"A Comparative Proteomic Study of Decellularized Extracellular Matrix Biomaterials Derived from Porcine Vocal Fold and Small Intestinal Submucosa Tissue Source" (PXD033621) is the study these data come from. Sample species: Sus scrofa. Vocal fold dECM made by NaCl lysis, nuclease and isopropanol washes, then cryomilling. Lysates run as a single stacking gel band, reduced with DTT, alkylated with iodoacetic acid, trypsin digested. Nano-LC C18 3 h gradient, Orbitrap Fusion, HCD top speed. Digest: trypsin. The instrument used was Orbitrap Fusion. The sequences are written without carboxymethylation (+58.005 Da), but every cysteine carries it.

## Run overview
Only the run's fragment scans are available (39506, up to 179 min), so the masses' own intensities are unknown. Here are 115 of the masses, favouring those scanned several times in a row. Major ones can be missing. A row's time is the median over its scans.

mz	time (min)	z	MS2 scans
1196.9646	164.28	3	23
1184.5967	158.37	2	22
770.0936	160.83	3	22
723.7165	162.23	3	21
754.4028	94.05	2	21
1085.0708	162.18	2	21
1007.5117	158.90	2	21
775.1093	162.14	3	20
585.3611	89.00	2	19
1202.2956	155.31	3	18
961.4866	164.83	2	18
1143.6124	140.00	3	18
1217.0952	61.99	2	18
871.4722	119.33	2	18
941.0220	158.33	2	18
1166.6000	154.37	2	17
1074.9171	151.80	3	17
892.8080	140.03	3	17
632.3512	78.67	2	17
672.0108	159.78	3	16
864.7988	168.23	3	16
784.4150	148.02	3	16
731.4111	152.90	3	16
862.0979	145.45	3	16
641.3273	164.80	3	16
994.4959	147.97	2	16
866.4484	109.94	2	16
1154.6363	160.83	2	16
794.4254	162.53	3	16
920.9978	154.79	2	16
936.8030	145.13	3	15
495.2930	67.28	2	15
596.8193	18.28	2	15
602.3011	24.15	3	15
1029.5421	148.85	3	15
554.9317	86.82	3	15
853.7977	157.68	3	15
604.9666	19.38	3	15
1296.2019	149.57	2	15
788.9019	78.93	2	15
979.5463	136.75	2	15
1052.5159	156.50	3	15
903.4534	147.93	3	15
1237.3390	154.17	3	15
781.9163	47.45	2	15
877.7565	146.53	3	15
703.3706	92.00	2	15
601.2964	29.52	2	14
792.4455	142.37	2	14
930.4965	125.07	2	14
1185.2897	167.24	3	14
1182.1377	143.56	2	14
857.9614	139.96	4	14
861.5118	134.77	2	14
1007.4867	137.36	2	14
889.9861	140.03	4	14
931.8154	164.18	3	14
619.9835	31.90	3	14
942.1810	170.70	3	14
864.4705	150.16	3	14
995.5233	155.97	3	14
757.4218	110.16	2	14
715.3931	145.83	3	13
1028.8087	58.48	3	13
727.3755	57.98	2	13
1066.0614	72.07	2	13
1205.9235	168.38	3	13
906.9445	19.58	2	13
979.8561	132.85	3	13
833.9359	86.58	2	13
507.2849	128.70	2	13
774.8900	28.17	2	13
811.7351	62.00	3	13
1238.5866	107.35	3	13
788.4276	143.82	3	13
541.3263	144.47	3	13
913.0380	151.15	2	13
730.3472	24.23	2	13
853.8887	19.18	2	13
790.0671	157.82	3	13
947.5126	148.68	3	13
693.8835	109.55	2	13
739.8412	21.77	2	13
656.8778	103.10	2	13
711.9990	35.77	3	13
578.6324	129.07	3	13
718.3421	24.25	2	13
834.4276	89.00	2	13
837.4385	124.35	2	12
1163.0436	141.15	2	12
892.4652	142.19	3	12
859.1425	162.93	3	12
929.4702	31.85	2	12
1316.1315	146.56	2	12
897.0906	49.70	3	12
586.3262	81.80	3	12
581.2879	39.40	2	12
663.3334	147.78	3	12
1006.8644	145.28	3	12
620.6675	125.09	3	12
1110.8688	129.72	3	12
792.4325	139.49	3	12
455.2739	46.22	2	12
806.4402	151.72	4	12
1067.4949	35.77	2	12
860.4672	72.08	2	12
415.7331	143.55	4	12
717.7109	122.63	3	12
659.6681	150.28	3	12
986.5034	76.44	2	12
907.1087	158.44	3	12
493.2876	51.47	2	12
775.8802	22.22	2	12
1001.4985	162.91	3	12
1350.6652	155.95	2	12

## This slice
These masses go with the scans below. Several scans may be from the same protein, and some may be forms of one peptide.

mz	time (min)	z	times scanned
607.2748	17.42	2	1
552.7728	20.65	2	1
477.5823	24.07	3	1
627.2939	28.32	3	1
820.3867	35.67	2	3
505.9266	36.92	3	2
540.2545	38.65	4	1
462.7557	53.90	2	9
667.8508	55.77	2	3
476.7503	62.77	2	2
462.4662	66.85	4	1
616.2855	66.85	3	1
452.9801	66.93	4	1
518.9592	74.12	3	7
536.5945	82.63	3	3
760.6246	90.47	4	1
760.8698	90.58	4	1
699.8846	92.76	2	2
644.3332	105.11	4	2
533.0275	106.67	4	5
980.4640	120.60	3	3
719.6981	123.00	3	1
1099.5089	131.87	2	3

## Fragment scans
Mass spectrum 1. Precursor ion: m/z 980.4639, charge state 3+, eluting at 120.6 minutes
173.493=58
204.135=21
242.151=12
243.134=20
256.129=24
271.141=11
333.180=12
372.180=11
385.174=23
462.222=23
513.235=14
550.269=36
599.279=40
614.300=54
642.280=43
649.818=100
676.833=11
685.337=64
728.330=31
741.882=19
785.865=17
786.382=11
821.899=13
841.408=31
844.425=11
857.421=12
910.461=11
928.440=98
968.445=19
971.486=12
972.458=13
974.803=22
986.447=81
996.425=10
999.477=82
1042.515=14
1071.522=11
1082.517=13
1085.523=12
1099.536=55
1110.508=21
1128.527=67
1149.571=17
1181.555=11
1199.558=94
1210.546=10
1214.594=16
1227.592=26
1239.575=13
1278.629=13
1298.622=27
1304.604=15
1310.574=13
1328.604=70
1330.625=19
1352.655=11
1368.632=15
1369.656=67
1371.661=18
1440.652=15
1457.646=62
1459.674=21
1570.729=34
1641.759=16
Candidate: (fo)-QVEQEKSEIQAALEEAEASLEHEEGK
Chance of being right: 90%
Alternative assignments: -
Source protein: Myosin-1 (MYH1, Q9TV61) (or a close relative)
Peaks accounted for:
y2 204.135
y3 333.180
y4 462.222
y5 599.279
y6 728.330
y7 841.408
y8 928.440
y9 999.477
y10 1128.527
y11 1199.558
y12 1328.604
y13 1457.646
y14 1570.729
y14²⁺ 785.865
y15 1641.759
y20²⁺ 1085.523
y21²⁺ 1149.571
b2 256.129
b3 385.174
b4 513.235
b5 642.280
b8 986.447
b9 1099.536
b9²⁺ 550.269
b10 1227.592
b10²⁺ 614.300
b11 1298.622
b11²⁺ 649.818
b12 1369.656
b12²⁺ 685.337
b13²⁺ 741.882
b22²⁺ 1239.575
b24²⁺ 1368.632
y10-H2O 1110.508
y11-H2O 1181.555
y12-H2O 1310.574
b8-H2O 968.445
b9-NH3 1082.517
b10-NH3 1210.546
b12-NH3 1352.655
b12-NH3²⁺ 676.833
precursor-NH3³⁺ 974.803
IQ internal 242.151
EI internal 243.134
QAA internal 271.141
LEE internal 372.180

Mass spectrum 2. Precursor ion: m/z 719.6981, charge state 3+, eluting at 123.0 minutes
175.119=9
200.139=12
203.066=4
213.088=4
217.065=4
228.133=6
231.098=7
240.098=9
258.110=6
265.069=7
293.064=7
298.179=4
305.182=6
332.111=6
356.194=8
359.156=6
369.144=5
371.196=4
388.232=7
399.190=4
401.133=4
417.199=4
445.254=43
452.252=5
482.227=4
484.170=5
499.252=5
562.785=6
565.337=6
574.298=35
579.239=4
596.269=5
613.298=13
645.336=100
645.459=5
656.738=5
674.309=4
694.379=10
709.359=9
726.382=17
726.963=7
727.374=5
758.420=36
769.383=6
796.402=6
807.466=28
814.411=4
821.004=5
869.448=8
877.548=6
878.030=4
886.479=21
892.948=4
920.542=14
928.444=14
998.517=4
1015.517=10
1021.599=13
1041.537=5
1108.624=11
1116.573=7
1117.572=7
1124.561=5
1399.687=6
Candidate: NLQQEISDLTEQIAEGGK(fo)R
Chance of being right: 90%
Alternative assignments: -
Source protein: Myosin-1 (MYH1, Q9TV61) (or a close relative)
Peaks accounted for:
y1 175.119
y3 388.232
y4 445.254
y5 574.298
y6 645.336
y7 758.420
y8 886.479
y9 1015.517
y10 1116.573
b2 228.133
b3 356.194
b5 613.298
b6 726.382
b8 928.444
b9 1041.537
b12 1399.687
y7-NH3²⁺ 371.196
y8-NH3 869.448
y16-NH3²⁺ 892.948
b5-NH3 596.269
b6-NH3 709.359
b10-H2O 1124.561
a2 200.139
SD internal 203.066
TE-H2O internal 213.088
TE internal 231.098
QE-H2O internal 240.098
QE internal 258.110
TEQ internal 359.156
SDLT internal 417.199
LQQE internal 499.252
y10 iso1 1117.572

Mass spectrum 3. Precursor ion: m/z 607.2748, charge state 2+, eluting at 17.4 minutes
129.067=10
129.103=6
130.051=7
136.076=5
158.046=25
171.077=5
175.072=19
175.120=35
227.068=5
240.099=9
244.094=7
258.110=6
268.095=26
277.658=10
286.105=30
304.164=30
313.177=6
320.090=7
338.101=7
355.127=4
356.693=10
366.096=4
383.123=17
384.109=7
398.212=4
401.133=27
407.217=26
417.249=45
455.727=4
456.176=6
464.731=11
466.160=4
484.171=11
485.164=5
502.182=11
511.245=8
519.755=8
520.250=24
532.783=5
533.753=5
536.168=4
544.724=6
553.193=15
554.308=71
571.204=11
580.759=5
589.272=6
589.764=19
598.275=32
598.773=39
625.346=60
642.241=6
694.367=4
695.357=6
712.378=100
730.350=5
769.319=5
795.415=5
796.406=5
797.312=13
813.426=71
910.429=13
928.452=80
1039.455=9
Candidate: (fo)-EQDTSAHLER
Chance of being right: 90%
Alternative assignments: -
Source protein: Myosin-1 (MYH1, Q9TV61) (or a close relative)
Peaks accounted for:
y1 175.120
y2 304.164
y3 417.249
y4 554.308
y5 625.346
y5²⁺ 313.177
y6 712.378
y6²⁺ 356.693
y7 813.426
y7²⁺ 407.217
y8 928.452
y8²⁺ 464.731
b1 158.046
b2 286.105
b3 401.133
b4 502.182
b7 797.312
y6-H2O 694.367
y6-NH3 695.357
y7-H2O 795.415
y7-NH3 796.406
y7-H2O²⁺ 398.212
y8-H2O²⁺ 455.727
y9-H2O²⁺ 519.755
y9-NH3²⁺ 520.250
b2-H2O 268.095
b3-H2O 383.123
b3-NH3 384.109
b4-H2O 484.171
b5-H2O 571.204
b6-H2O 642.241
a1 130.051
a2 258.110
a7 769.319
precursor-H2O²⁺ 598.275
precursor-NH3²⁺ 598.773
QD internal 244.094

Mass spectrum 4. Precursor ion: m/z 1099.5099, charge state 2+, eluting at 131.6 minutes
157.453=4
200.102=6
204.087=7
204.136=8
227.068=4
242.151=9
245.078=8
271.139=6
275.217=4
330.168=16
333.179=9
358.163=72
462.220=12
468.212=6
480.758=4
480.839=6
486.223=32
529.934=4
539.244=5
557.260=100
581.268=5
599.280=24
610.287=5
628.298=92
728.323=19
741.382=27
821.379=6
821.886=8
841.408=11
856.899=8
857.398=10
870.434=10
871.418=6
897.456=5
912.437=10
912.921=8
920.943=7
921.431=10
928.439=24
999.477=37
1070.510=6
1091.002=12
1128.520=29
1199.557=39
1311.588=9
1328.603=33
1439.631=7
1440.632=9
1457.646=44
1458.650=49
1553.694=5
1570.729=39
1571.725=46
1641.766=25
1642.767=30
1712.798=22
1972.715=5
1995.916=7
Candidate: (fo)-SEIQAALEEAEASLEHEEGK
Chance of being right: 40%
Alternative assignments: (fo)-SELQAALEEAEASLEHEEGK, 40%
These differ only by I and L, which have the same mass.
Source protein: Myosin-1 (MYH1, Q9TV61) (or a close relative)
Fragments explained for the leading candidate:
y2 204.136
y3 333.179
y4 462.220
y5 599.280
y6 728.323
y7 841.408
y8 928.439
y10 1128.520
y12 1328.603
y13 1457.646
y14 1570.729
y15 1641.766
y15²⁺ 821.379
y16 1712.798
y16²⁺ 856.899
y17²⁺ 920.943
b2 245.078
b3 358.163
b4 486.223
b5 557.260
b6 628.298
b7 741.382
b8 870.434
b9 999.477
b10 1070.510
b11 1199.557
y5-H2O 581.268
y12-NH3 1311.588
y13-H2O 1439.631
y13-NH3 1440.632
y14-NH3 1553.694
b2-H2O 227.068
b4-H2O 468.212
b5-H2O 539.244
b6-H2O 610.287
a3 330.168
precursor-NH3²⁺ 1091.002
QA internal 200.102
IQ internal 242.151
QAA internal 271.139
y15²⁺ iso1 821.886
y16²⁺ iso1 857.398
y13 iso1 1458.650
y14 iso1 1571.725
y15 iso1 1642.767

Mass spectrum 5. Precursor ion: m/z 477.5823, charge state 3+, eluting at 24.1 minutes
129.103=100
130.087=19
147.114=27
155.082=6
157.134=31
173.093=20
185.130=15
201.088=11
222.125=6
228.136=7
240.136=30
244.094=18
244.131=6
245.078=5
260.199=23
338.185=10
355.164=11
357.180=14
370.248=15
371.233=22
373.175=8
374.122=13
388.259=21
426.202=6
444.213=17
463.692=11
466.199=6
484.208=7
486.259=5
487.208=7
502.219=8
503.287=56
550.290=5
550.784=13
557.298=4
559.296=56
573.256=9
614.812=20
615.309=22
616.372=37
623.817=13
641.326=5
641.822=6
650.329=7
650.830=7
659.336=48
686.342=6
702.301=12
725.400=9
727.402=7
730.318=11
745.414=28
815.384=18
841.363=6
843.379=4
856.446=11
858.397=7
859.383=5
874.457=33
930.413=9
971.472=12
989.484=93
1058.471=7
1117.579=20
Candidate: IAEKDEEIDQLK
Chance of being right: 99%
Alternative assignments: -
Source protein: Myosin-1 (MYH1, Q9TV61) (or a close relative)
Peaks accounted for:
y1 147.114
y2 260.199
y3 388.259
y4 503.287
y5 616.372
y6 745.414
y7 874.457
y8 989.484
y9 1117.579
y9²⁺ 559.296
y10²⁺ 623.817
y11²⁺ 659.336
b2 185.130
b5 557.298
b6 686.342
b7 815.384
y1-H2O 129.103
y1-NH3 130.087
y3-H2O 370.248
y3-NH3 371.233
y4-NH3 486.259
y6-H2O 727.402
y7-H2O 856.446
y8-H2O 971.472
y9-H2O²⁺ 550.290
y9-NH3²⁺ 550.784
y10-H2O²⁺ 614.812
y10-NH3²⁺ 615.309
y11-H2O²⁺ 650.329
a2 157.134
AE-CO internal 173.093
AE internal 201.088
DQ internal 244.094
KD internal 244.131
DE internal 245.078
EKD-H2O internal 355.164
IDQ internal 357.180
EKD internal 373.175
DEE internal 374.122
AEKD internal 444.213
DEEI internal 487.208
EKDE internal 502.219
y11-H2O²⁺ iso1 650.830

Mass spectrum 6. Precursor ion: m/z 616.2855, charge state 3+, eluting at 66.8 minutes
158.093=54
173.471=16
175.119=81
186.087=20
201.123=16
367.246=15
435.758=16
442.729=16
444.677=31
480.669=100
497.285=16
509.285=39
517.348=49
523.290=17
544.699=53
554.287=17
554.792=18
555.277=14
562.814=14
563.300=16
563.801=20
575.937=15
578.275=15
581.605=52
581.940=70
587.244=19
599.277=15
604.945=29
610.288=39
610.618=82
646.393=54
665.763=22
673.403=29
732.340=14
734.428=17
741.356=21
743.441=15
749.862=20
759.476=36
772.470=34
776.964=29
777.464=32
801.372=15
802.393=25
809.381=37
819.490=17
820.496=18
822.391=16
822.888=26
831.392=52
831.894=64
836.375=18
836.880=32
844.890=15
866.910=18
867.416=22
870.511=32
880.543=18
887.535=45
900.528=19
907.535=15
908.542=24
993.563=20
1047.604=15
Candidate: NAYEESLDQLETLKR + a calcium ion in place of two protons (+37.947 Da) (site open)
Chance of being right: 90%
Alternative assignments: -
Source protein: Myosin-1 (MYH1, Q9TV61) (or a close relative)
Peaks accounted for:
y1 175.119
y4 517.348
y5 646.393
y6 759.476
y7 887.535
y12²⁺ 749.862
y13²⁺ 831.392
y14²⁺ 866.910
y14³⁺ 578.275
b2 186.087
b14²⁺ 836.880
y7-NH3 870.511
y7-NH3²⁺ 435.758
y13-H2O²⁺ 822.391
y13-NH3²⁺ 822.888
a2 158.093
precursor-H2O³⁺ 610.288
precursor-NH3³⁺ 610.618
y13²⁺ iso1 831.894
y14²⁺ iso1 867.416

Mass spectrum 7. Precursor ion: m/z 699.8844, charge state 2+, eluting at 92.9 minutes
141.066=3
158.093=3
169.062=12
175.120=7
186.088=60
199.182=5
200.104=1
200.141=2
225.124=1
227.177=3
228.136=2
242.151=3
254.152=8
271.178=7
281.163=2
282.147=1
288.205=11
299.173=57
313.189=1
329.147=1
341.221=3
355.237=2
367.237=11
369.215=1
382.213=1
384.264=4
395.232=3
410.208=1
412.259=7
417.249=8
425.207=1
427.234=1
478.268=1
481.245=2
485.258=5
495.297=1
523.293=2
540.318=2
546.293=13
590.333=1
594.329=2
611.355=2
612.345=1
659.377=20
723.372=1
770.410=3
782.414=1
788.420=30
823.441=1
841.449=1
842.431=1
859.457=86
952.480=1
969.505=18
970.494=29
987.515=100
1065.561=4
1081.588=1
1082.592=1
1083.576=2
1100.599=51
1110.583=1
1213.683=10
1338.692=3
Candidate: ANLLQAEIEELR
Chance of being right: 99%
Alternative assignments: -
Source protein: Myosin-1 (MYH1, Q9TV61) (or a close relative)
Peaks accounted for:
y1 175.120
y2 288.205
y3 417.249
y4 546.293
y5 659.377
y6 788.420
y7 859.457
y8 987.515
y9 1100.599
y10 1213.683
b2 186.088
b3 299.173
b4 412.259
b5 540.318
b6 611.355
y6-H2O 770.410
y7-H2O 841.449
y7-NH3 842.431
y8-H2O 969.505
y8-NH3 970.494
y8-H2O²⁺ 485.258
y9-H2O 1082.592
y9-NH3 1083.576
b2-NH3 169.062
b3-H2O 281.163
b3-NH3 282.147
b4-NH3 395.232
b5-NH3 523.293
b6-NH3 594.329
b7-NH3 723.372
a2 158.093
a3 271.178
a4 384.264
LL-CO internal 199.182
QA internal 200.104
NL-CO internal 200.141
LL internal 227.177
NL internal 228.136
LQ internal 242.151
LQA internal 313.189
QAE internal 329.147
NLL internal 341.221
LLQ internal 355.237

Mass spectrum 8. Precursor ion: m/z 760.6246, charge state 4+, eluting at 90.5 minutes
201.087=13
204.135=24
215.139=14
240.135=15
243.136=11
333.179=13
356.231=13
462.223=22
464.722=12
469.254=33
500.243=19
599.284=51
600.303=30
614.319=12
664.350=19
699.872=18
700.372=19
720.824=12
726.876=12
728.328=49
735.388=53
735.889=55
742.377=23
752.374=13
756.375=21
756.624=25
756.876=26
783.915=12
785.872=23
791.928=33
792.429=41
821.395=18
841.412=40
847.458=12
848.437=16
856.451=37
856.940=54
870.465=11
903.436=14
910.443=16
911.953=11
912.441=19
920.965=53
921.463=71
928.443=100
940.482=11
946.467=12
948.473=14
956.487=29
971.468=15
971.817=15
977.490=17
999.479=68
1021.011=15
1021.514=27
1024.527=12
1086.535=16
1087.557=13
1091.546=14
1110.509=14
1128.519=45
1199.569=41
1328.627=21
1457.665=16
Relative to scan 1, this peptide measures about 100.10 Da heavier. Shared peaks include scan 1's y7, y8, y9, y10, y11, y12, y13 and y14²⁺. Shifted by that mass, divided by the ion's charge: scan 1's b2 to 356.231 (b3 here), b5 to 742.377 (b6 here), b8 to 1086.535 (b9 here), b10²⁺ to 664.350 (b11²⁺ here), b11²⁺ to 699.872 (b12²⁺ here).
Candidate: KQVEQEKSEIQAALEEAEASLEHEEGK
Chance of being right: 99%
Alternative assignments: -
Source protein: Myosin-1 (MYH1, Q9TV61) (or a close relative)
Peaks accounted for:
y2 204.135
y3 333.179
y4 462.223
y5 599.284
y6 728.328
y7 841.412
y8 928.443
y8²⁺ 464.722
y9 999.479
y9²⁺ 500.243
y10 1128.519
y11 1199.569
y12 1328.627
y13 1457.665
y14²⁺ 785.872
y15²⁺ 821.395
y18²⁺ 977.490
b3 356.231
b4²⁺ 243.136
b6 742.377
b7 870.465
b9 1086.535
b11²⁺ 664.350
b12²⁺ 699.872
b13²⁺ 735.388
b14²⁺ 791.928
b15²⁺ 856.451
b16²⁺ 920.965
b16³⁺ 614.319
b17²⁺ 956.487
b18²⁺ 1021.011
y8-H2O 910.443
y10-H2O 1110.509
y13-NH3²⁺ 720.824
y17-NH3²⁺ 912.441
b2-NH3 240.135
b8-NH3 940.482
b13-NH3²⁺ 726.876
b15-H2O²⁺ 847.458
b16-H2O²⁺ 911.953
b20-NH3²⁺ 1091.546
precursor-NH3⁴⁺ 756.375
EA internal 201.087
b12²⁺ iso1 700.372
b13²⁺ iso1 735.889
precursor-NH3⁴⁺ iso1 756.624
precursor-NH3⁴⁺ iso2 756.876
b14²⁺ iso1 792.429
b16²⁺ iso1 921.463
b18²⁺ iso1 1021.514

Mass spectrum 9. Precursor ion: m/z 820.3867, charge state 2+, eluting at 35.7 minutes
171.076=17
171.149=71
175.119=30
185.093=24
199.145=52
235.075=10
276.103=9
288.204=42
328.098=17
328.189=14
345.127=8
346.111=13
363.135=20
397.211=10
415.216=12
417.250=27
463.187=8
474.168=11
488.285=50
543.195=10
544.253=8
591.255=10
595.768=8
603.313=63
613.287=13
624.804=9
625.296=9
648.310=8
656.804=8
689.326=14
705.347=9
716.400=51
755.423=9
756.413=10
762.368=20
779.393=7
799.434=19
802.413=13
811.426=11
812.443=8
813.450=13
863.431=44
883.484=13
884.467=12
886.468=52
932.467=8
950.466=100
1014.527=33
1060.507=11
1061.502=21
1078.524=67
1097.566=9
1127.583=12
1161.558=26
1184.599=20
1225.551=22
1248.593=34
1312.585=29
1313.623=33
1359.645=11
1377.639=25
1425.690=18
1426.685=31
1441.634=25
Candidate: VVESM(ox)QSM(ox)LDAEIR
Chance of being right: 99%
Alternative assignments: -
Source protein: Myosin-1 (MYH1, Q9TV61) (or a close relative)
Peaks accounted for:
y1 175.119
y2 288.204
y3 417.250
y4 488.285
y5 603.313
y6 716.400
y7 863.431
y8 950.466
y9 1078.524
y10 1225.551
y10²⁺ 613.287
y11 1312.585
y11²⁺ 656.804
y12 1441.634
b2 199.145
b3 328.189
b4 415.216
y7-CH4SO 799.434
y8-CH4SO 886.468
y9-CH4SO 1014.527
y9-H2O 1060.507
y9-NH3 1061.502
y10-CH4SO 1161.558
y11-CH4SO 1248.593
y11-CH4SO²⁺ 624.804
y12-CH4SO 1377.639
b4-H2O 397.211
b5-H2O 544.253
a2 171.149
SM(ox) internal 235.075
M(ox)Q internal 276.103
SM(ox)Q internal 363.135
VESM(ox) internal 463.187

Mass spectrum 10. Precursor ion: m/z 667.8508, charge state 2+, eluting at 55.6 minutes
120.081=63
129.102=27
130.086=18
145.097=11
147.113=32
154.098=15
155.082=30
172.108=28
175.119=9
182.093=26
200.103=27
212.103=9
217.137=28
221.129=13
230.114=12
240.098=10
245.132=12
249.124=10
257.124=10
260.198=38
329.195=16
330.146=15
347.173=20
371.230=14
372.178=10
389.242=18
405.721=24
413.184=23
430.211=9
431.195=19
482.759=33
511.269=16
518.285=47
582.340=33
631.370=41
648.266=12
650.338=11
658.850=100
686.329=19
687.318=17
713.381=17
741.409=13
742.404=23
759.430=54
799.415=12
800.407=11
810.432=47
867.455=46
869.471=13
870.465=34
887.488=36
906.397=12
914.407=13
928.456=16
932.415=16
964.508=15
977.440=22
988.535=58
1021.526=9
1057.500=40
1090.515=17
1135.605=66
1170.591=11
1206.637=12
Candidate: QAFTQQIEELK
Chance of being right: 99%
Alternative assignments: -
Source protein: Myosin-1 (MYH1, Q9TV61) (or a close relative)
Peaks accounted for:
y1 147.113
y2 260.198
y3 389.242
y4 518.285
y5 631.370
y6 759.430
y7 887.488
y8 988.535
y9 1135.605
y10 1206.637
b2 200.103
b3 347.173
y1-H2O 129.102
y1-NH3 130.086
y3-H2O 371.230
y6-NH3 742.404
y7-H2O 869.471
y7-NH3 870.465
b2-H2O 182.093
b3-NH3 330.146
b4-H2O 430.211
b4-NH3 431.195
b6-H2O 686.329
b6-NH3 687.318
b7-H2O 799.415
b8-H2O 928.456
b9-H2O 1057.500
b10-H2O 1170.591
a2 172.108
precursor-H2O²⁺ 658.850
TQ-H2O internal 212.103
FT-CO internal 221.129
TQ internal 230.114
FT internal 249.124
QQ internal 257.124
IEE internal 372.178
immonium F 120.081

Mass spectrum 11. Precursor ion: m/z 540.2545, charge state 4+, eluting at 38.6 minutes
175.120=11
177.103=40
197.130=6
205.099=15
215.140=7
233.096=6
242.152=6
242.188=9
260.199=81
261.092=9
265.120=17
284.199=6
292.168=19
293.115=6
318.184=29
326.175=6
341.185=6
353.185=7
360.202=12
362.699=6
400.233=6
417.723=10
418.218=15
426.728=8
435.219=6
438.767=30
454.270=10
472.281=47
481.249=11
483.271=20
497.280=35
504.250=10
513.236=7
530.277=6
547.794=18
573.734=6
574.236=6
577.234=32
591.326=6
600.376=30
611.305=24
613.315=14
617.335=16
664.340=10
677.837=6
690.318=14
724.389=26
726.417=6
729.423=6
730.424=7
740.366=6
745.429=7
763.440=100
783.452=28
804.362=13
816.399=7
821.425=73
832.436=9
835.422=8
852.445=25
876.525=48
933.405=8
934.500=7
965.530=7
Candidate: KM(ox)EGDLNEMEIQLNHANR
Chance of being right: 99%
Alternative assignments: -
Source protein: Myosin-1 (MYH1, Q9TV61) (or a close relative)
Peaks accounted for:
y1 175.120
y3 360.202
y5 611.305
y6 724.389
y6²⁺ 362.699
y7 852.445
y7²⁺ 426.728
y8 965.530
y8²⁺ 483.271
y9²⁺ 547.794
y10²⁺ 613.315
y11²⁺ 677.837
b5 577.234
b6 690.318
b7 804.362
b8 933.405
y7-NH3 835.422
y7-NH3²⁺ 418.218
b3-CH4SO 341.185
b5-CH4SO 513.236
b7-CH4SO 740.366
Probably mixed in: GFIYKPDLK, 2+, precursor 540.81. Ions: b2 205.099, y2 260.199, b3 318.184, y4 472.281, b4 481.249, y5 600.376, y6 763.440, b7 821.425, y7 876.525

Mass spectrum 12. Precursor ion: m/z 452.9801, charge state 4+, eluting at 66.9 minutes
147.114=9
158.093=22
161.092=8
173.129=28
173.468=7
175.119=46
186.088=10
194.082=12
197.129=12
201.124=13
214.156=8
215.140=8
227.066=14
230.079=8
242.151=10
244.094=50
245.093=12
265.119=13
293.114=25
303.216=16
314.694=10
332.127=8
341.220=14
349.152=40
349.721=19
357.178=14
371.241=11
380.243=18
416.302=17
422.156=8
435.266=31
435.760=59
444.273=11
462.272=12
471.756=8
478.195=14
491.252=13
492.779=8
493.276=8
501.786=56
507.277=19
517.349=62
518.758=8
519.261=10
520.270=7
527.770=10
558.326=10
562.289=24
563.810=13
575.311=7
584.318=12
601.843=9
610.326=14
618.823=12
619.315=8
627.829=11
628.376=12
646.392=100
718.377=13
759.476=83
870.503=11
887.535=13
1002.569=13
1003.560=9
Against scan 6, this peptide measures about 37.94 Da lighter. Shared peaks include that scan's b2, y1, y4, y5, y6 and y7.
Candidate: NAYEESLDQLETLKR
Chance of being right: 99%
Alternative assignments: -
Source protein: Myosin-1 (MYH1, Q9TV61) (or a close relative)
Peaks accounted for:
y1 175.119
y2 303.216
y3 416.302
y4 517.349
y5 646.392
y6 759.476
y6²⁺ 380.243
y7 887.535
y7²⁺ 444.273
y8 1002.569
y8²⁺ 501.786
y9²⁺ 558.326
y10²⁺ 601.843
b2 186.088
b3 349.152
b4 478.195
y5-H2O 628.376
y5-H2O²⁺ 314.694
y7-NH3 870.503
y7-H2O²⁺ 435.266
y7-NH3²⁺ 435.760
y8-H2O²⁺ 492.779
y8-NH3²⁺ 493.276
b3-NH3 332.127
a2 158.093
SL-CO internal 173.129
TL-H2O internal 197.129
SL internal 201.124
QL-CO internal 214.156
TL internal 215.140
QL internal 242.151
DQ internal 244.094
YE-CO internal 265.119
YE internal 293.114
LDQ internal 357.178
YEE internal 422.156

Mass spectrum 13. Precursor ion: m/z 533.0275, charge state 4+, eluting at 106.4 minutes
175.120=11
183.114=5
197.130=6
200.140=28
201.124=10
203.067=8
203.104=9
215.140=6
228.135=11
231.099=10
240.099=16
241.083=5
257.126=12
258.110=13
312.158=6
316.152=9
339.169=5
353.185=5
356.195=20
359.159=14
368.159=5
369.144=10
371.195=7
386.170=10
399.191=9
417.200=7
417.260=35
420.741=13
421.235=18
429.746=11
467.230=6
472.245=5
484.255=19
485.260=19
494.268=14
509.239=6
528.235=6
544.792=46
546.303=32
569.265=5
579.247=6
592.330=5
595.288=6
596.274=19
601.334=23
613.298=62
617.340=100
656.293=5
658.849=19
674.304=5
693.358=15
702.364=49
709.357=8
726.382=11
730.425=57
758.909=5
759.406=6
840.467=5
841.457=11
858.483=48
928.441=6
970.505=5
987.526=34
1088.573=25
Relative to scan 2, this peptide measures about 27.99 Da lighter. Shared peaks include scan 2's b2, b3, b5, b6, b8 and y1. Moved by the same mass: scan 2's y4 to 417.260, y5 to 546.303, y6 to 617.340, y7 to 730.425, y8 to 858.483.
Candidate: NLQQEISDLTEQIAEGGKR
Chance of being right: 99%
Alternative assignments: -
Source protein: Myosin-1 (MYH1, Q9TV61) (or a close relative)
Peaks accounted for:
y1 175.120
y4 417.260
y5 546.303
y6 617.340
y7 730.425
y8 858.483
y8²⁺ 429.746
y9 987.526
y9²⁺ 494.268
y10 1088.573
y10²⁺ 544.792
y11²⁺ 601.334
y12²⁺ 658.849
y13²⁺ 702.364
y14²⁺ 758.909
b2 228.135
b3 356.195
b4 484.255
b5 613.298
b6 726.382
b8 928.441
y8-H2O 840.467
y8-NH3 841.457
y8-H2O²⁺ 420.741
y8-NH3²⁺ 421.235
y9-NH3 970.505
y9-H2O²⁺ 485.260
y11-H2O²⁺ 592.330
y13-H2O²⁺ 693.358
b3-NH3 339.169
b4-NH3 467.230
b5-H2O 595.288
b5-NH3 596.274
b6-NH3 709.357
a2 200.140
IS-H2O internal 183.114
LT-H2O internal 197.130
IS internal 201.124
SD internal 203.067
TE-CO internal 203.104
LT internal 215.140
TE internal 231.099
QE-H2O internal 240.099
QQ internal 257.126
QE internal 258.110
ISD internal 316.152
QEI-H2O internal 353.185
TEQ internal 359.159
QQE-H2O internal 368.159
QEI internal 371.195
QQE internal 386.170
SDLT internal 417.200
LTEQ internal 472.245
y14²⁺ iso1 759.406

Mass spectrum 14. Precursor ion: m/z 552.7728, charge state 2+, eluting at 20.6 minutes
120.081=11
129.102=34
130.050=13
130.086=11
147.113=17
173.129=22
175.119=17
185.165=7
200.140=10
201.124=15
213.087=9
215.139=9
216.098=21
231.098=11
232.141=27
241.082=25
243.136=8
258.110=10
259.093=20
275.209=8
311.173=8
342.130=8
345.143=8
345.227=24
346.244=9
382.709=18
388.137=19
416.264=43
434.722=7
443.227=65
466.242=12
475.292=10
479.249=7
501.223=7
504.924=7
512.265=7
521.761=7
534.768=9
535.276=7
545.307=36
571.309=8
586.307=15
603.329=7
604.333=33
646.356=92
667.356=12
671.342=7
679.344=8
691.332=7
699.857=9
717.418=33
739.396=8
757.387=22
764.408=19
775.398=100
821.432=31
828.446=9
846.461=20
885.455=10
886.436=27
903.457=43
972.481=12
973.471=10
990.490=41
Candidate: (fo)-TEELEEAKK
Chance of being right: 80%
Alternative assignments: T(fo)EELEEAKK, 10%
The doubt is over which residue is modified.
Source protein: Myosin-1 (MYH1, Q9TV61) (or a close relative)
Fragments explained for the leading candidate:
y1 147.113
y2 275.209
y3 346.244
y4 475.292
y5 604.333
y6 717.418
y7 846.461
b1 130.050
b2 259.093
b3 388.137
b4 501.223
y1-H2O 129.102
y1-NH3 130.086
y7-H2O 828.446
y8-H2O²⁺ 479.249
b2-H2O 241.082
a2 231.098

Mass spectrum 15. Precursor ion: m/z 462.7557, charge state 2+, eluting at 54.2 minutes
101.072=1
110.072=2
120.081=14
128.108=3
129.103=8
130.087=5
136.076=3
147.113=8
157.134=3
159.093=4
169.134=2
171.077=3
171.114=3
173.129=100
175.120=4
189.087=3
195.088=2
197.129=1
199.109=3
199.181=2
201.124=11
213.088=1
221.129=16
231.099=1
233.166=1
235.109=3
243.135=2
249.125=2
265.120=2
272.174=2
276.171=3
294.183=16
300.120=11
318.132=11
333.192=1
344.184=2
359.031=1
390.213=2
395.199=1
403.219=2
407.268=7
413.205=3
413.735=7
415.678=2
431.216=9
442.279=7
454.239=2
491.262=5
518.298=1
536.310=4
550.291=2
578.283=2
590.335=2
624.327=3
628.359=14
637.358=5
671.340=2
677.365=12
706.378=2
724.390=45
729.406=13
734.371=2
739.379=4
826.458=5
Candidate: SLSTELFK
Chance of being right: 50%
Alternative assignments: SLSTEIFK, 50%
These differ only by I and L, which have the same mass.
Source protein: Myosin-1 (MYH1, Q9TV61) (or a close relative)
Fragments explained for the leading candidate:
y1 147.113
y2 294.183
y3 407.268
y4 536.310
y5 637.358
y6 724.390
b2 201.124
y1-H2O 129.103
y1-NH3 130.087
y2-H2O 276.171
y4-H2O 518.298
y6-H2O 706.378
a2 173.129
ST-H2O internal 171.077
ST internal 189.087
TE-H2O internal 213.088
TE internal 231.099
EL internal 243.135
STE-H2O internal 300.120
STE internal 318.132
TEL internal 344.184
LSTE internal 431.216
immonium F 120.081

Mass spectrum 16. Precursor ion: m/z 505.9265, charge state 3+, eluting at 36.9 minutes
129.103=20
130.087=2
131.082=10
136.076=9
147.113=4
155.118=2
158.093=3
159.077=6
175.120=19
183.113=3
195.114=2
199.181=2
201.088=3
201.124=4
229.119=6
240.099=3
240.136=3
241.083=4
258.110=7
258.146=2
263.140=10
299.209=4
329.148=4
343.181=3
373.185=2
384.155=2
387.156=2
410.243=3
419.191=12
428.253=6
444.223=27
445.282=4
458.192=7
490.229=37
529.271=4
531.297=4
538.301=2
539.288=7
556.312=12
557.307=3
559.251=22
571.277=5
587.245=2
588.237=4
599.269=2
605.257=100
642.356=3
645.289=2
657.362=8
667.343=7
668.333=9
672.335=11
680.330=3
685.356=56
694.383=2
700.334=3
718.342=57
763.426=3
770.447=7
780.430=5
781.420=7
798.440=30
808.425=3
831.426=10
Candidate: KVAEQELLDAS(fo)ER
Chance of being right: 90%
Alternative assignments: -
Source protein: Myosin-1 (MYH1, Q9TV61) (or a close relative)
Peaks accounted for:
y1 175.120
y3 419.191
y4 490.229
y5 605.257
y6 718.342
y7 831.426
b3 299.209
b4 428.253
b5 556.312
b6 685.356
b6²⁺ 343.181
b7 798.440
y1-NH3 158.093
y5-H2O 587.245
y6-H2O 700.334
b4-H2O 410.243
b5-H2O 538.301
b5-NH3 539.288
b6-H2O 667.343
b6-NH3 668.333
b7-H2O 780.430
b7-NH3 781.420
a6 657.362
a7 770.447
AE internal 201.088
LD-CO internal 201.124
LD internal 229.119
EQ-H2O internal 240.099
EQ internal 258.110
AEQ internal 329.148
EQE internal 387.156
AEQE internal 458.192

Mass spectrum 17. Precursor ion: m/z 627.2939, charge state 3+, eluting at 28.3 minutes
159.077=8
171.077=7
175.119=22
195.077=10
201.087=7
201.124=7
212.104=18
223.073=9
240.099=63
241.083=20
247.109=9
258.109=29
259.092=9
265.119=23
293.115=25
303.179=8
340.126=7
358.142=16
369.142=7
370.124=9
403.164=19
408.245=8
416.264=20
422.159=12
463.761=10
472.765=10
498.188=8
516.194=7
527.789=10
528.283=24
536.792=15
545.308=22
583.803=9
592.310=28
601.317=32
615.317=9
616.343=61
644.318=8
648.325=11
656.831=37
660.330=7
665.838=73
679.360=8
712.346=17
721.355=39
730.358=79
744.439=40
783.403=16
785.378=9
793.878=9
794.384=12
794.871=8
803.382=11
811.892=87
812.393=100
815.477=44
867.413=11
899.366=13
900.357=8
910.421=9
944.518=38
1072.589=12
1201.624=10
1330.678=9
Candidate: EQYEEEQEAKAELQR
Chance of being right: 99%
Alternative assignments: -
Source protein: Myosin-1 (MYH1, Q9TV61) (or a close relative)
Peaks accounted for:
y1 175.119
y2 303.179
y3 416.264
y4 545.308
y5 616.343
y6 744.439
y7 815.477
y7²⁺ 408.245
y8 944.518
y8²⁺ 472.765
y9 1072.589
y9²⁺ 536.792
y10 1201.624
y10²⁺ 601.317
y11 1330.678
y11²⁺ 665.838
y12²⁺ 730.358
y13²⁺ 811.892
b2 258.109
y4-NH3 528.283
y8-H2O²⁺ 463.761
y9-H2O²⁺ 527.789
y10-H2O²⁺ 592.310
y11-H2O²⁺ 656.831
y12-H2O²⁺ 721.355
y13-NH3²⁺ 803.382
y14-NH3²⁺ 867.413
b2-H2O 240.099
b2-NH3 241.083
b3-H2O 403.164
EA internal 201.087
EE internal 259.092
YE-CO internal 265.119
YE internal 293.115
YEE internal 422.159
EEEQ internal 516.194
y13²⁺ iso1 812.393

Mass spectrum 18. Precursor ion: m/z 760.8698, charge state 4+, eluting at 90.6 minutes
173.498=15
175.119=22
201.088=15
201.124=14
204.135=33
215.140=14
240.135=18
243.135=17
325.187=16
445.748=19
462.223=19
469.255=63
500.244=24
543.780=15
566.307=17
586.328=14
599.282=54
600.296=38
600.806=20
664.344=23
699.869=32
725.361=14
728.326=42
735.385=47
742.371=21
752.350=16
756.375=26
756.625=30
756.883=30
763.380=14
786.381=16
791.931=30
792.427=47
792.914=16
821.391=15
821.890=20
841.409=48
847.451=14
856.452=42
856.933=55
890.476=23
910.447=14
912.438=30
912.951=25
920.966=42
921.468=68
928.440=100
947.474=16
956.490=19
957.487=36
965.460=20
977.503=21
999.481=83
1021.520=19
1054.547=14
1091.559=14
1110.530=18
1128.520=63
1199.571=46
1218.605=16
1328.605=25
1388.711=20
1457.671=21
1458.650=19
Candidate: KQVEQEKSEIQAALEEAEASLEHEEGK selected as M+1
Chance of being right: 90%
Alternative assignments: -
Source protein: Myosin-1 (MYH1, Q9TV61) (or a close relative)
Peaks accounted for:
y2 204.135
y4 462.223
y5 599.282
y6 728.326
y7 841.409
y8 928.440
y9 999.481
y9²⁺ 500.244
y10 1128.520
y11 1199.571
y12 1328.605
y15²⁺ 821.391
b6 742.371
b9²⁺ 543.780
b11²⁺ 664.344
b12²⁺ 699.869
b13²⁺ 735.385
b14²⁺ 791.931
b15²⁺ 856.452
b16²⁺ 920.966
b17²⁺ 956.490
b2-NH3 240.135
b15-H2O²⁺ 847.451
b17-H2O²⁺ 947.474
precursor-NH3⁴⁺ 756.375
EA internal 201.088
SL internal 201.124
EI-CO internal 215.140
EI internal 243.135
precursor-NH3⁴⁺ iso1 756.625
b14²⁺ iso1 792.427
y15²⁺ iso1 821.890
b16²⁺ iso1 921.468

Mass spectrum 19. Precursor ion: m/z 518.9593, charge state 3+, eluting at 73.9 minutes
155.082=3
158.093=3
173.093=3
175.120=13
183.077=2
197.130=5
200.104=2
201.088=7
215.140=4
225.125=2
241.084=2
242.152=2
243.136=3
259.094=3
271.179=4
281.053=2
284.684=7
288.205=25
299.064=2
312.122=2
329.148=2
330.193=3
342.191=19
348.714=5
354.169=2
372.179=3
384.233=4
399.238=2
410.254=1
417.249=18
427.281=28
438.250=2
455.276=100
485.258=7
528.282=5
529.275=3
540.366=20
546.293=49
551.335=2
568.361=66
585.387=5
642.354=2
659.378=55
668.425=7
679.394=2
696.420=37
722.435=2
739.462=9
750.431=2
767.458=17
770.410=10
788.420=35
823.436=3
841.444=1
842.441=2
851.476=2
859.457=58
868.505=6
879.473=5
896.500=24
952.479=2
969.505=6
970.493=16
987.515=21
Relative to scan 7, the neutral mass is about 156.10 Da heavier. Recurring here: scan 7's y1, y2, y3, y4, y5, y6, y7 and y8. Shifted by that mass: scan 7's b2 to 342.191 (b3 here), b3 to 455.276 (b4 here), b4 to 568.361 (b5 here), b5 to 696.420 (b6 here), b6 to 767.458 (b7 here).
Candidate: RANLLQAEIEELR
Chance of being right: 99%
Alternative assignments: -
Source protein: Myosin-1 (MYH1, Q9TV61) (or a close relative)
Peaks accounted for:
y1 175.120
y2 288.205
y3 417.249
y4 546.293
y5 659.378
y5²⁺ 330.193
y6 788.420
y7 859.457
y8 987.515
b3 342.191
b4 455.276
b5 568.361
b5²⁺ 284.684
b6 696.420
b6²⁺ 348.714
b7 767.458
b7²⁺ 384.233
b8 896.500
y1-NH3 158.093
y2-NH3 271.179
y3-H2O 399.238
y4-H2O 528.282
y5-NH3 642.354
y6-H2O 770.410
y7-H2O 841.444
y8-H2O 969.505
y8-NH3 970.493
y8-H2O²⁺ 485.258
b4-NH3 438.250
b5-NH3 551.335
b6-NH3 679.394
b7-NH3 750.431
b8-NH3 879.473
a4 427.281
a5 540.366
a6 668.425
a7 739.462
a8 868.505
AE-CO internal 173.093
AE-H2O internal 183.077
QA internal 200.104
AE internal 201.088
EI-CO internal 215.140
EI-H2O internal 225.125
EE-H2O internal 241.084
LQ internal 242.152
EI internal 243.136
EE internal 259.094
QAE internal 329.148
EIE-H2O internal 354.169
EIE internal 372.179
y7-H2O iso1 842.441

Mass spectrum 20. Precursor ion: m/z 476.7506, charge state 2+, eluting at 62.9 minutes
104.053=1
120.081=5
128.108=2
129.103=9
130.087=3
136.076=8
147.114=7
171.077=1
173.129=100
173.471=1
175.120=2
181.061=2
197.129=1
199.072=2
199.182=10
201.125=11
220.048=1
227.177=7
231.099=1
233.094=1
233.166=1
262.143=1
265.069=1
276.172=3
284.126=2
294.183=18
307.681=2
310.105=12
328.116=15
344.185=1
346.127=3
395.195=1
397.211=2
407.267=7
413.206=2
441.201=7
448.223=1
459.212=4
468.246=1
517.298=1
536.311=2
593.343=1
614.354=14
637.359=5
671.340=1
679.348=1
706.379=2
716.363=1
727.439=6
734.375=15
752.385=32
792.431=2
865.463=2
Candidate: SLS(fo)TELFK
Chance of being right: 45%
Alternative assignments: SLS(fo)TEIFK, 45%
These differ only by I and L, which have the same mass.
Source protein: Myosin-1 (MYH1, Q9TV61) (or a close relative)
Fragments explained for the leading candidate:
y1 147.114
y2 294.183
y3 407.267
y4 536.311
y5 637.359
y6 752.385
y7 865.463
b2 201.125
y1-H2O 129.103
y1-NH3 130.087
y2-H2O 276.172
y6-H2O 734.375
a2 173.129
precursor-NH3²⁺ 468.246
TE internal 231.099
S(fo)TE-H2O internal 328.116
TEL internal 344.185
S(fo)TE internal 346.127
LS(fo)TE internal 459.212
immonium F 120.081

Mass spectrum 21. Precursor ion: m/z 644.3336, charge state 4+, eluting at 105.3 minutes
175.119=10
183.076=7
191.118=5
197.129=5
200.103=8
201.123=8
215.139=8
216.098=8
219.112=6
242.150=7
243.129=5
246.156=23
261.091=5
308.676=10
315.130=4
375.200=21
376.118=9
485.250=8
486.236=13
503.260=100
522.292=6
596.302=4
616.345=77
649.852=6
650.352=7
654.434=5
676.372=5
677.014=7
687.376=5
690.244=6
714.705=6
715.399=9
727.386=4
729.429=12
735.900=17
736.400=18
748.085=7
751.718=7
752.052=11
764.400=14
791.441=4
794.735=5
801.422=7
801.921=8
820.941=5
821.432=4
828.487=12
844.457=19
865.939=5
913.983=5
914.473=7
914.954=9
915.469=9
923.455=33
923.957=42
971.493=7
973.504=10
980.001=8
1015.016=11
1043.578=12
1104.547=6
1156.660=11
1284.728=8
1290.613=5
Candidate: KKLETDISQIQGEMEDIIQEAR
Chance of being right: 99%
Alternative assignments: -
Source protein: Myosin-1 (MYH1, Q9TV61)
Peaks accounted for:
y1 175.119
y2 246.156
y3 375.200
y4 503.260
y5 616.345
y5²⁺ 308.676
y6 729.429
y7 844.457
y8 973.504
y9 1104.547
y11 1290.613
b6 715.399
b7 828.487
b9 1043.578
b9²⁺ 522.292
b10 1156.660
b11 1284.728
b13²⁺ 735.900
b14²⁺ 801.422
b15²⁺ 865.939
b16²⁺ 923.455
b17²⁺ 980.001
y4-H2O 485.250
y4-NH3 486.236
y4-H2O²⁺ 243.129
b13-NH3²⁺ 727.386
b16-NH3²⁺ 914.954
b17-NH3²⁺ 971.493
IS internal 201.123
SQ internal 216.098
QI internal 242.150
EM internal 261.091
QGE internal 315.130
MED internal 376.118
b13²⁺ iso1 736.400
b14²⁺ iso1 801.921
b16²⁺ iso1 923.957

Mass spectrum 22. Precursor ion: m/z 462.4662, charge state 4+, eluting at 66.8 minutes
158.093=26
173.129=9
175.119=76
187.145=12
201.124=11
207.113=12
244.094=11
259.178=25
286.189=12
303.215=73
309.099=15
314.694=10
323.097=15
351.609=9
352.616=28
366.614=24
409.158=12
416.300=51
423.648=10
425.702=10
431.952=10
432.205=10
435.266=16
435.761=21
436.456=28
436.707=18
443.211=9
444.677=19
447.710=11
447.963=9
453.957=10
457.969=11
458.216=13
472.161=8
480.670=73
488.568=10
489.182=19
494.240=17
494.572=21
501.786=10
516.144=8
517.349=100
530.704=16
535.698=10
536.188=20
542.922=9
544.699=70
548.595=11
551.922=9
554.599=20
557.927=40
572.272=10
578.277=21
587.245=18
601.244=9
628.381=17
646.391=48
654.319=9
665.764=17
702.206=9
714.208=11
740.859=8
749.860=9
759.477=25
The same neutral mass as scan 6, in a different charge state and at about the same time. A modification may sit on another residue here, which would move the fragments between the two sites. The peaks in common include that scan's y1, y4, y5, y6, y12²⁺ and y14³⁺.
Candidate: NAYEESLDQLETLKR with a calcium ion in place of two protons (+37.947 Da); the site is not settled
Chance of being right: 90%
Alternative assignments: -
Source protein: Myosin-1 (MYH1, Q9TV61) (or a close relative)
Peaks accounted for:
y1 175.119
y2 303.215
y3 416.300
y4 517.349
y4²⁺ 259.178
y5 646.391
y6 759.477
y8²⁺ 501.786
y12²⁺ 749.860
y13³⁺ 554.599
y14³⁺ 578.277
b4 516.144
y2-NH3 286.189
y5-H2O 628.381
y5-H2O²⁺ 314.694
y7-H2O²⁺ 435.266
y7-NH3²⁺ 435.761
y12-H2O²⁺ 740.859
b6-H2O 714.208
a2 158.093
precursor-H2O⁴⁺ 457.969
precursor-NH3⁴⁺ 458.216
SL-CO internal 173.129
SL internal 201.124
DQ internal 244.094

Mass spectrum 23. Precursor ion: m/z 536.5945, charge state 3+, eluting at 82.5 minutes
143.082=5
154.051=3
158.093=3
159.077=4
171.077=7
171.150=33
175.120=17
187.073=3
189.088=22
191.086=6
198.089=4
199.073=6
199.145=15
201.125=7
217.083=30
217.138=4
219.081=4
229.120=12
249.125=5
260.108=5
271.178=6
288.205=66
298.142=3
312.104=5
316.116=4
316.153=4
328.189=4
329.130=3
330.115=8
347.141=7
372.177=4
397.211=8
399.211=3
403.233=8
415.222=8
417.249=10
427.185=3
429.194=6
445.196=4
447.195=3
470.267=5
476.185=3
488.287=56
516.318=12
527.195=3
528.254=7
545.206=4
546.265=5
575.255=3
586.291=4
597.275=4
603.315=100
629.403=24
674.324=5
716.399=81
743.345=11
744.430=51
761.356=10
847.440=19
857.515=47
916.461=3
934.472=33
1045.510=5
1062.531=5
Relative to scan 9, the neutral mass is about 32.00 Da lighter. The peaks in common include that scan's b3, b4, y1, y2, y3, y4, y5 and y6.
Candidate: VVESMQSMLDAEIR
Chance of being right: 99%
Alternative assignments: -
Source protein: Myosin-1 (MYH1, Q9TV61) (or a close relative)
Peaks accounted for:
y1 175.120
y2 288.205
y3 417.249
y4 488.287
y5 603.315
y6 716.399
y7 847.440
y8 934.472
y9 1062.531
b2 199.145
b3 328.189
b4 415.222
b5 546.265
b6 674.324
b7 761.356
y1-NH3 158.093
y2-NH3 271.178
y5-NH3 586.291
y8-H2O 916.461
y9-NH3 1045.510
b4-H2O 397.211
b5-H2O 528.254
b7-H2O 743.345
a2 171.150
DA-CO internal 159.077
DA internal 187.073
ES-CO internal 189.088
SM-CO internal 191.086
ES-H2O internal 199.073
VE-CO internal 201.125
ES internal 217.083
SM internal 219.081
VE internal 229.120
MQ internal 260.108
VES-H2O internal 298.142
DAE internal 316.116
VES internal 316.153
SMQ-H2O internal 329.130
SMQ internal 347.141
VESM internal 447.195
ESMQ internal 476.185

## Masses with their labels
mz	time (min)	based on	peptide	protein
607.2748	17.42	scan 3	(fo)-EQDTSAHLER	MYH1 (or a close relative)
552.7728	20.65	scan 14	(fo)-TEELEEAKK (site uncertain)	MYH1 (or a close relative)
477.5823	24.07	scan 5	IAEKDEEIDQLK	MYH1 (or a close relative)
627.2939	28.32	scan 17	EQYEEEQEAKAELQR	MYH1 (or a close relative)
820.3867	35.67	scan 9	VVESM(ox)QSM(ox)LDAEIR	MYH1 (or a close relative)
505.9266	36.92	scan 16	KVAEQELLDAS(fo)ER	MYH1 (or a close relative)
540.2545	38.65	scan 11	KM(ox)EGDLNEMEIQLNHANR	MYH1 (or a close relative)
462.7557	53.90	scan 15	SLSTELFK (I or L uncertain)	MYH1 (or a close relative)
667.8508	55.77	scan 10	QAFTQQIEELK	MYH1 (or a close relative)
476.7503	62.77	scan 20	SLS(fo)TELFK (I or L uncertain)	MYH1 (or a close relative)
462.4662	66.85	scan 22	NAYEESLDQLETLKR, carrying a calcium ion in place of two protons (+37.947 Da) at an undetermined site	MYH1 (or a close relative)
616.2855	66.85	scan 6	NAYEESLDQLETLKR, carrying a calcium ion in place of two protons (+37.947 Da) at an undetermined site	MYH1 (or a close relative)
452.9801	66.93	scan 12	NAYEESLDQLETLKR	MYH1 (or a close relative)
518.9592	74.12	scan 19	RANLLQAEIEELR	MYH1 (or a close relative)
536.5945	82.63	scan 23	VVESMQSMLDAEIR	MYH1 (or a close relative)
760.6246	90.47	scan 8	KQVEQEKSEIQAALEEAEASLEHEEGK	MYH1 (or a close relative)
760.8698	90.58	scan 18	KQVEQEKSEIQAALEEAEASLEHEEGK selected as M+1	MYH1 (or a close relative)
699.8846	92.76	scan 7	ANLLQAEIEELR	MYH1 (or a close relative)
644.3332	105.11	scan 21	KKLETDISQIQGEMEDIIQEAR	MYH1
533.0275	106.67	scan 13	NLQQEISDLTEQIAEGGKR	MYH1 (or a close relative)
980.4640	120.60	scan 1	(fo)-QVEQEKSEIQAALEEAEASLEHEEGK	MYH1 (or a close relative)
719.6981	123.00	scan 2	NLQQEISDLTEQIAEGGK(fo)R	MYH1 (or a close relative)
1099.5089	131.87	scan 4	(fo)-SEIQAALEEAEASLEHEEGK (I or L uncertain)	MYH1 (or a close relative)

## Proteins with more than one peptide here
- Scans 1, 2, 3, 4, 5, 6, 7, 8, 9, 10, 11, 12, 13, 14, 15, 16, 17, 18, 19, 20, 21, 22 and 23: 17 peptides of Myosin-1 (MYH1, Q9TV61). These scans cover residues 1310-1320, 1349-1363, 1387-1395, 1480-1487, 1490-1504, 1508-1526, 1535-1561, 1580-1591, 1597-1610, 1621-1638, 1681-1693, 1704-1716, 1732-1753 and 1776-1785 of its 1939 residues. 16 of the peptides could also come from a close relative.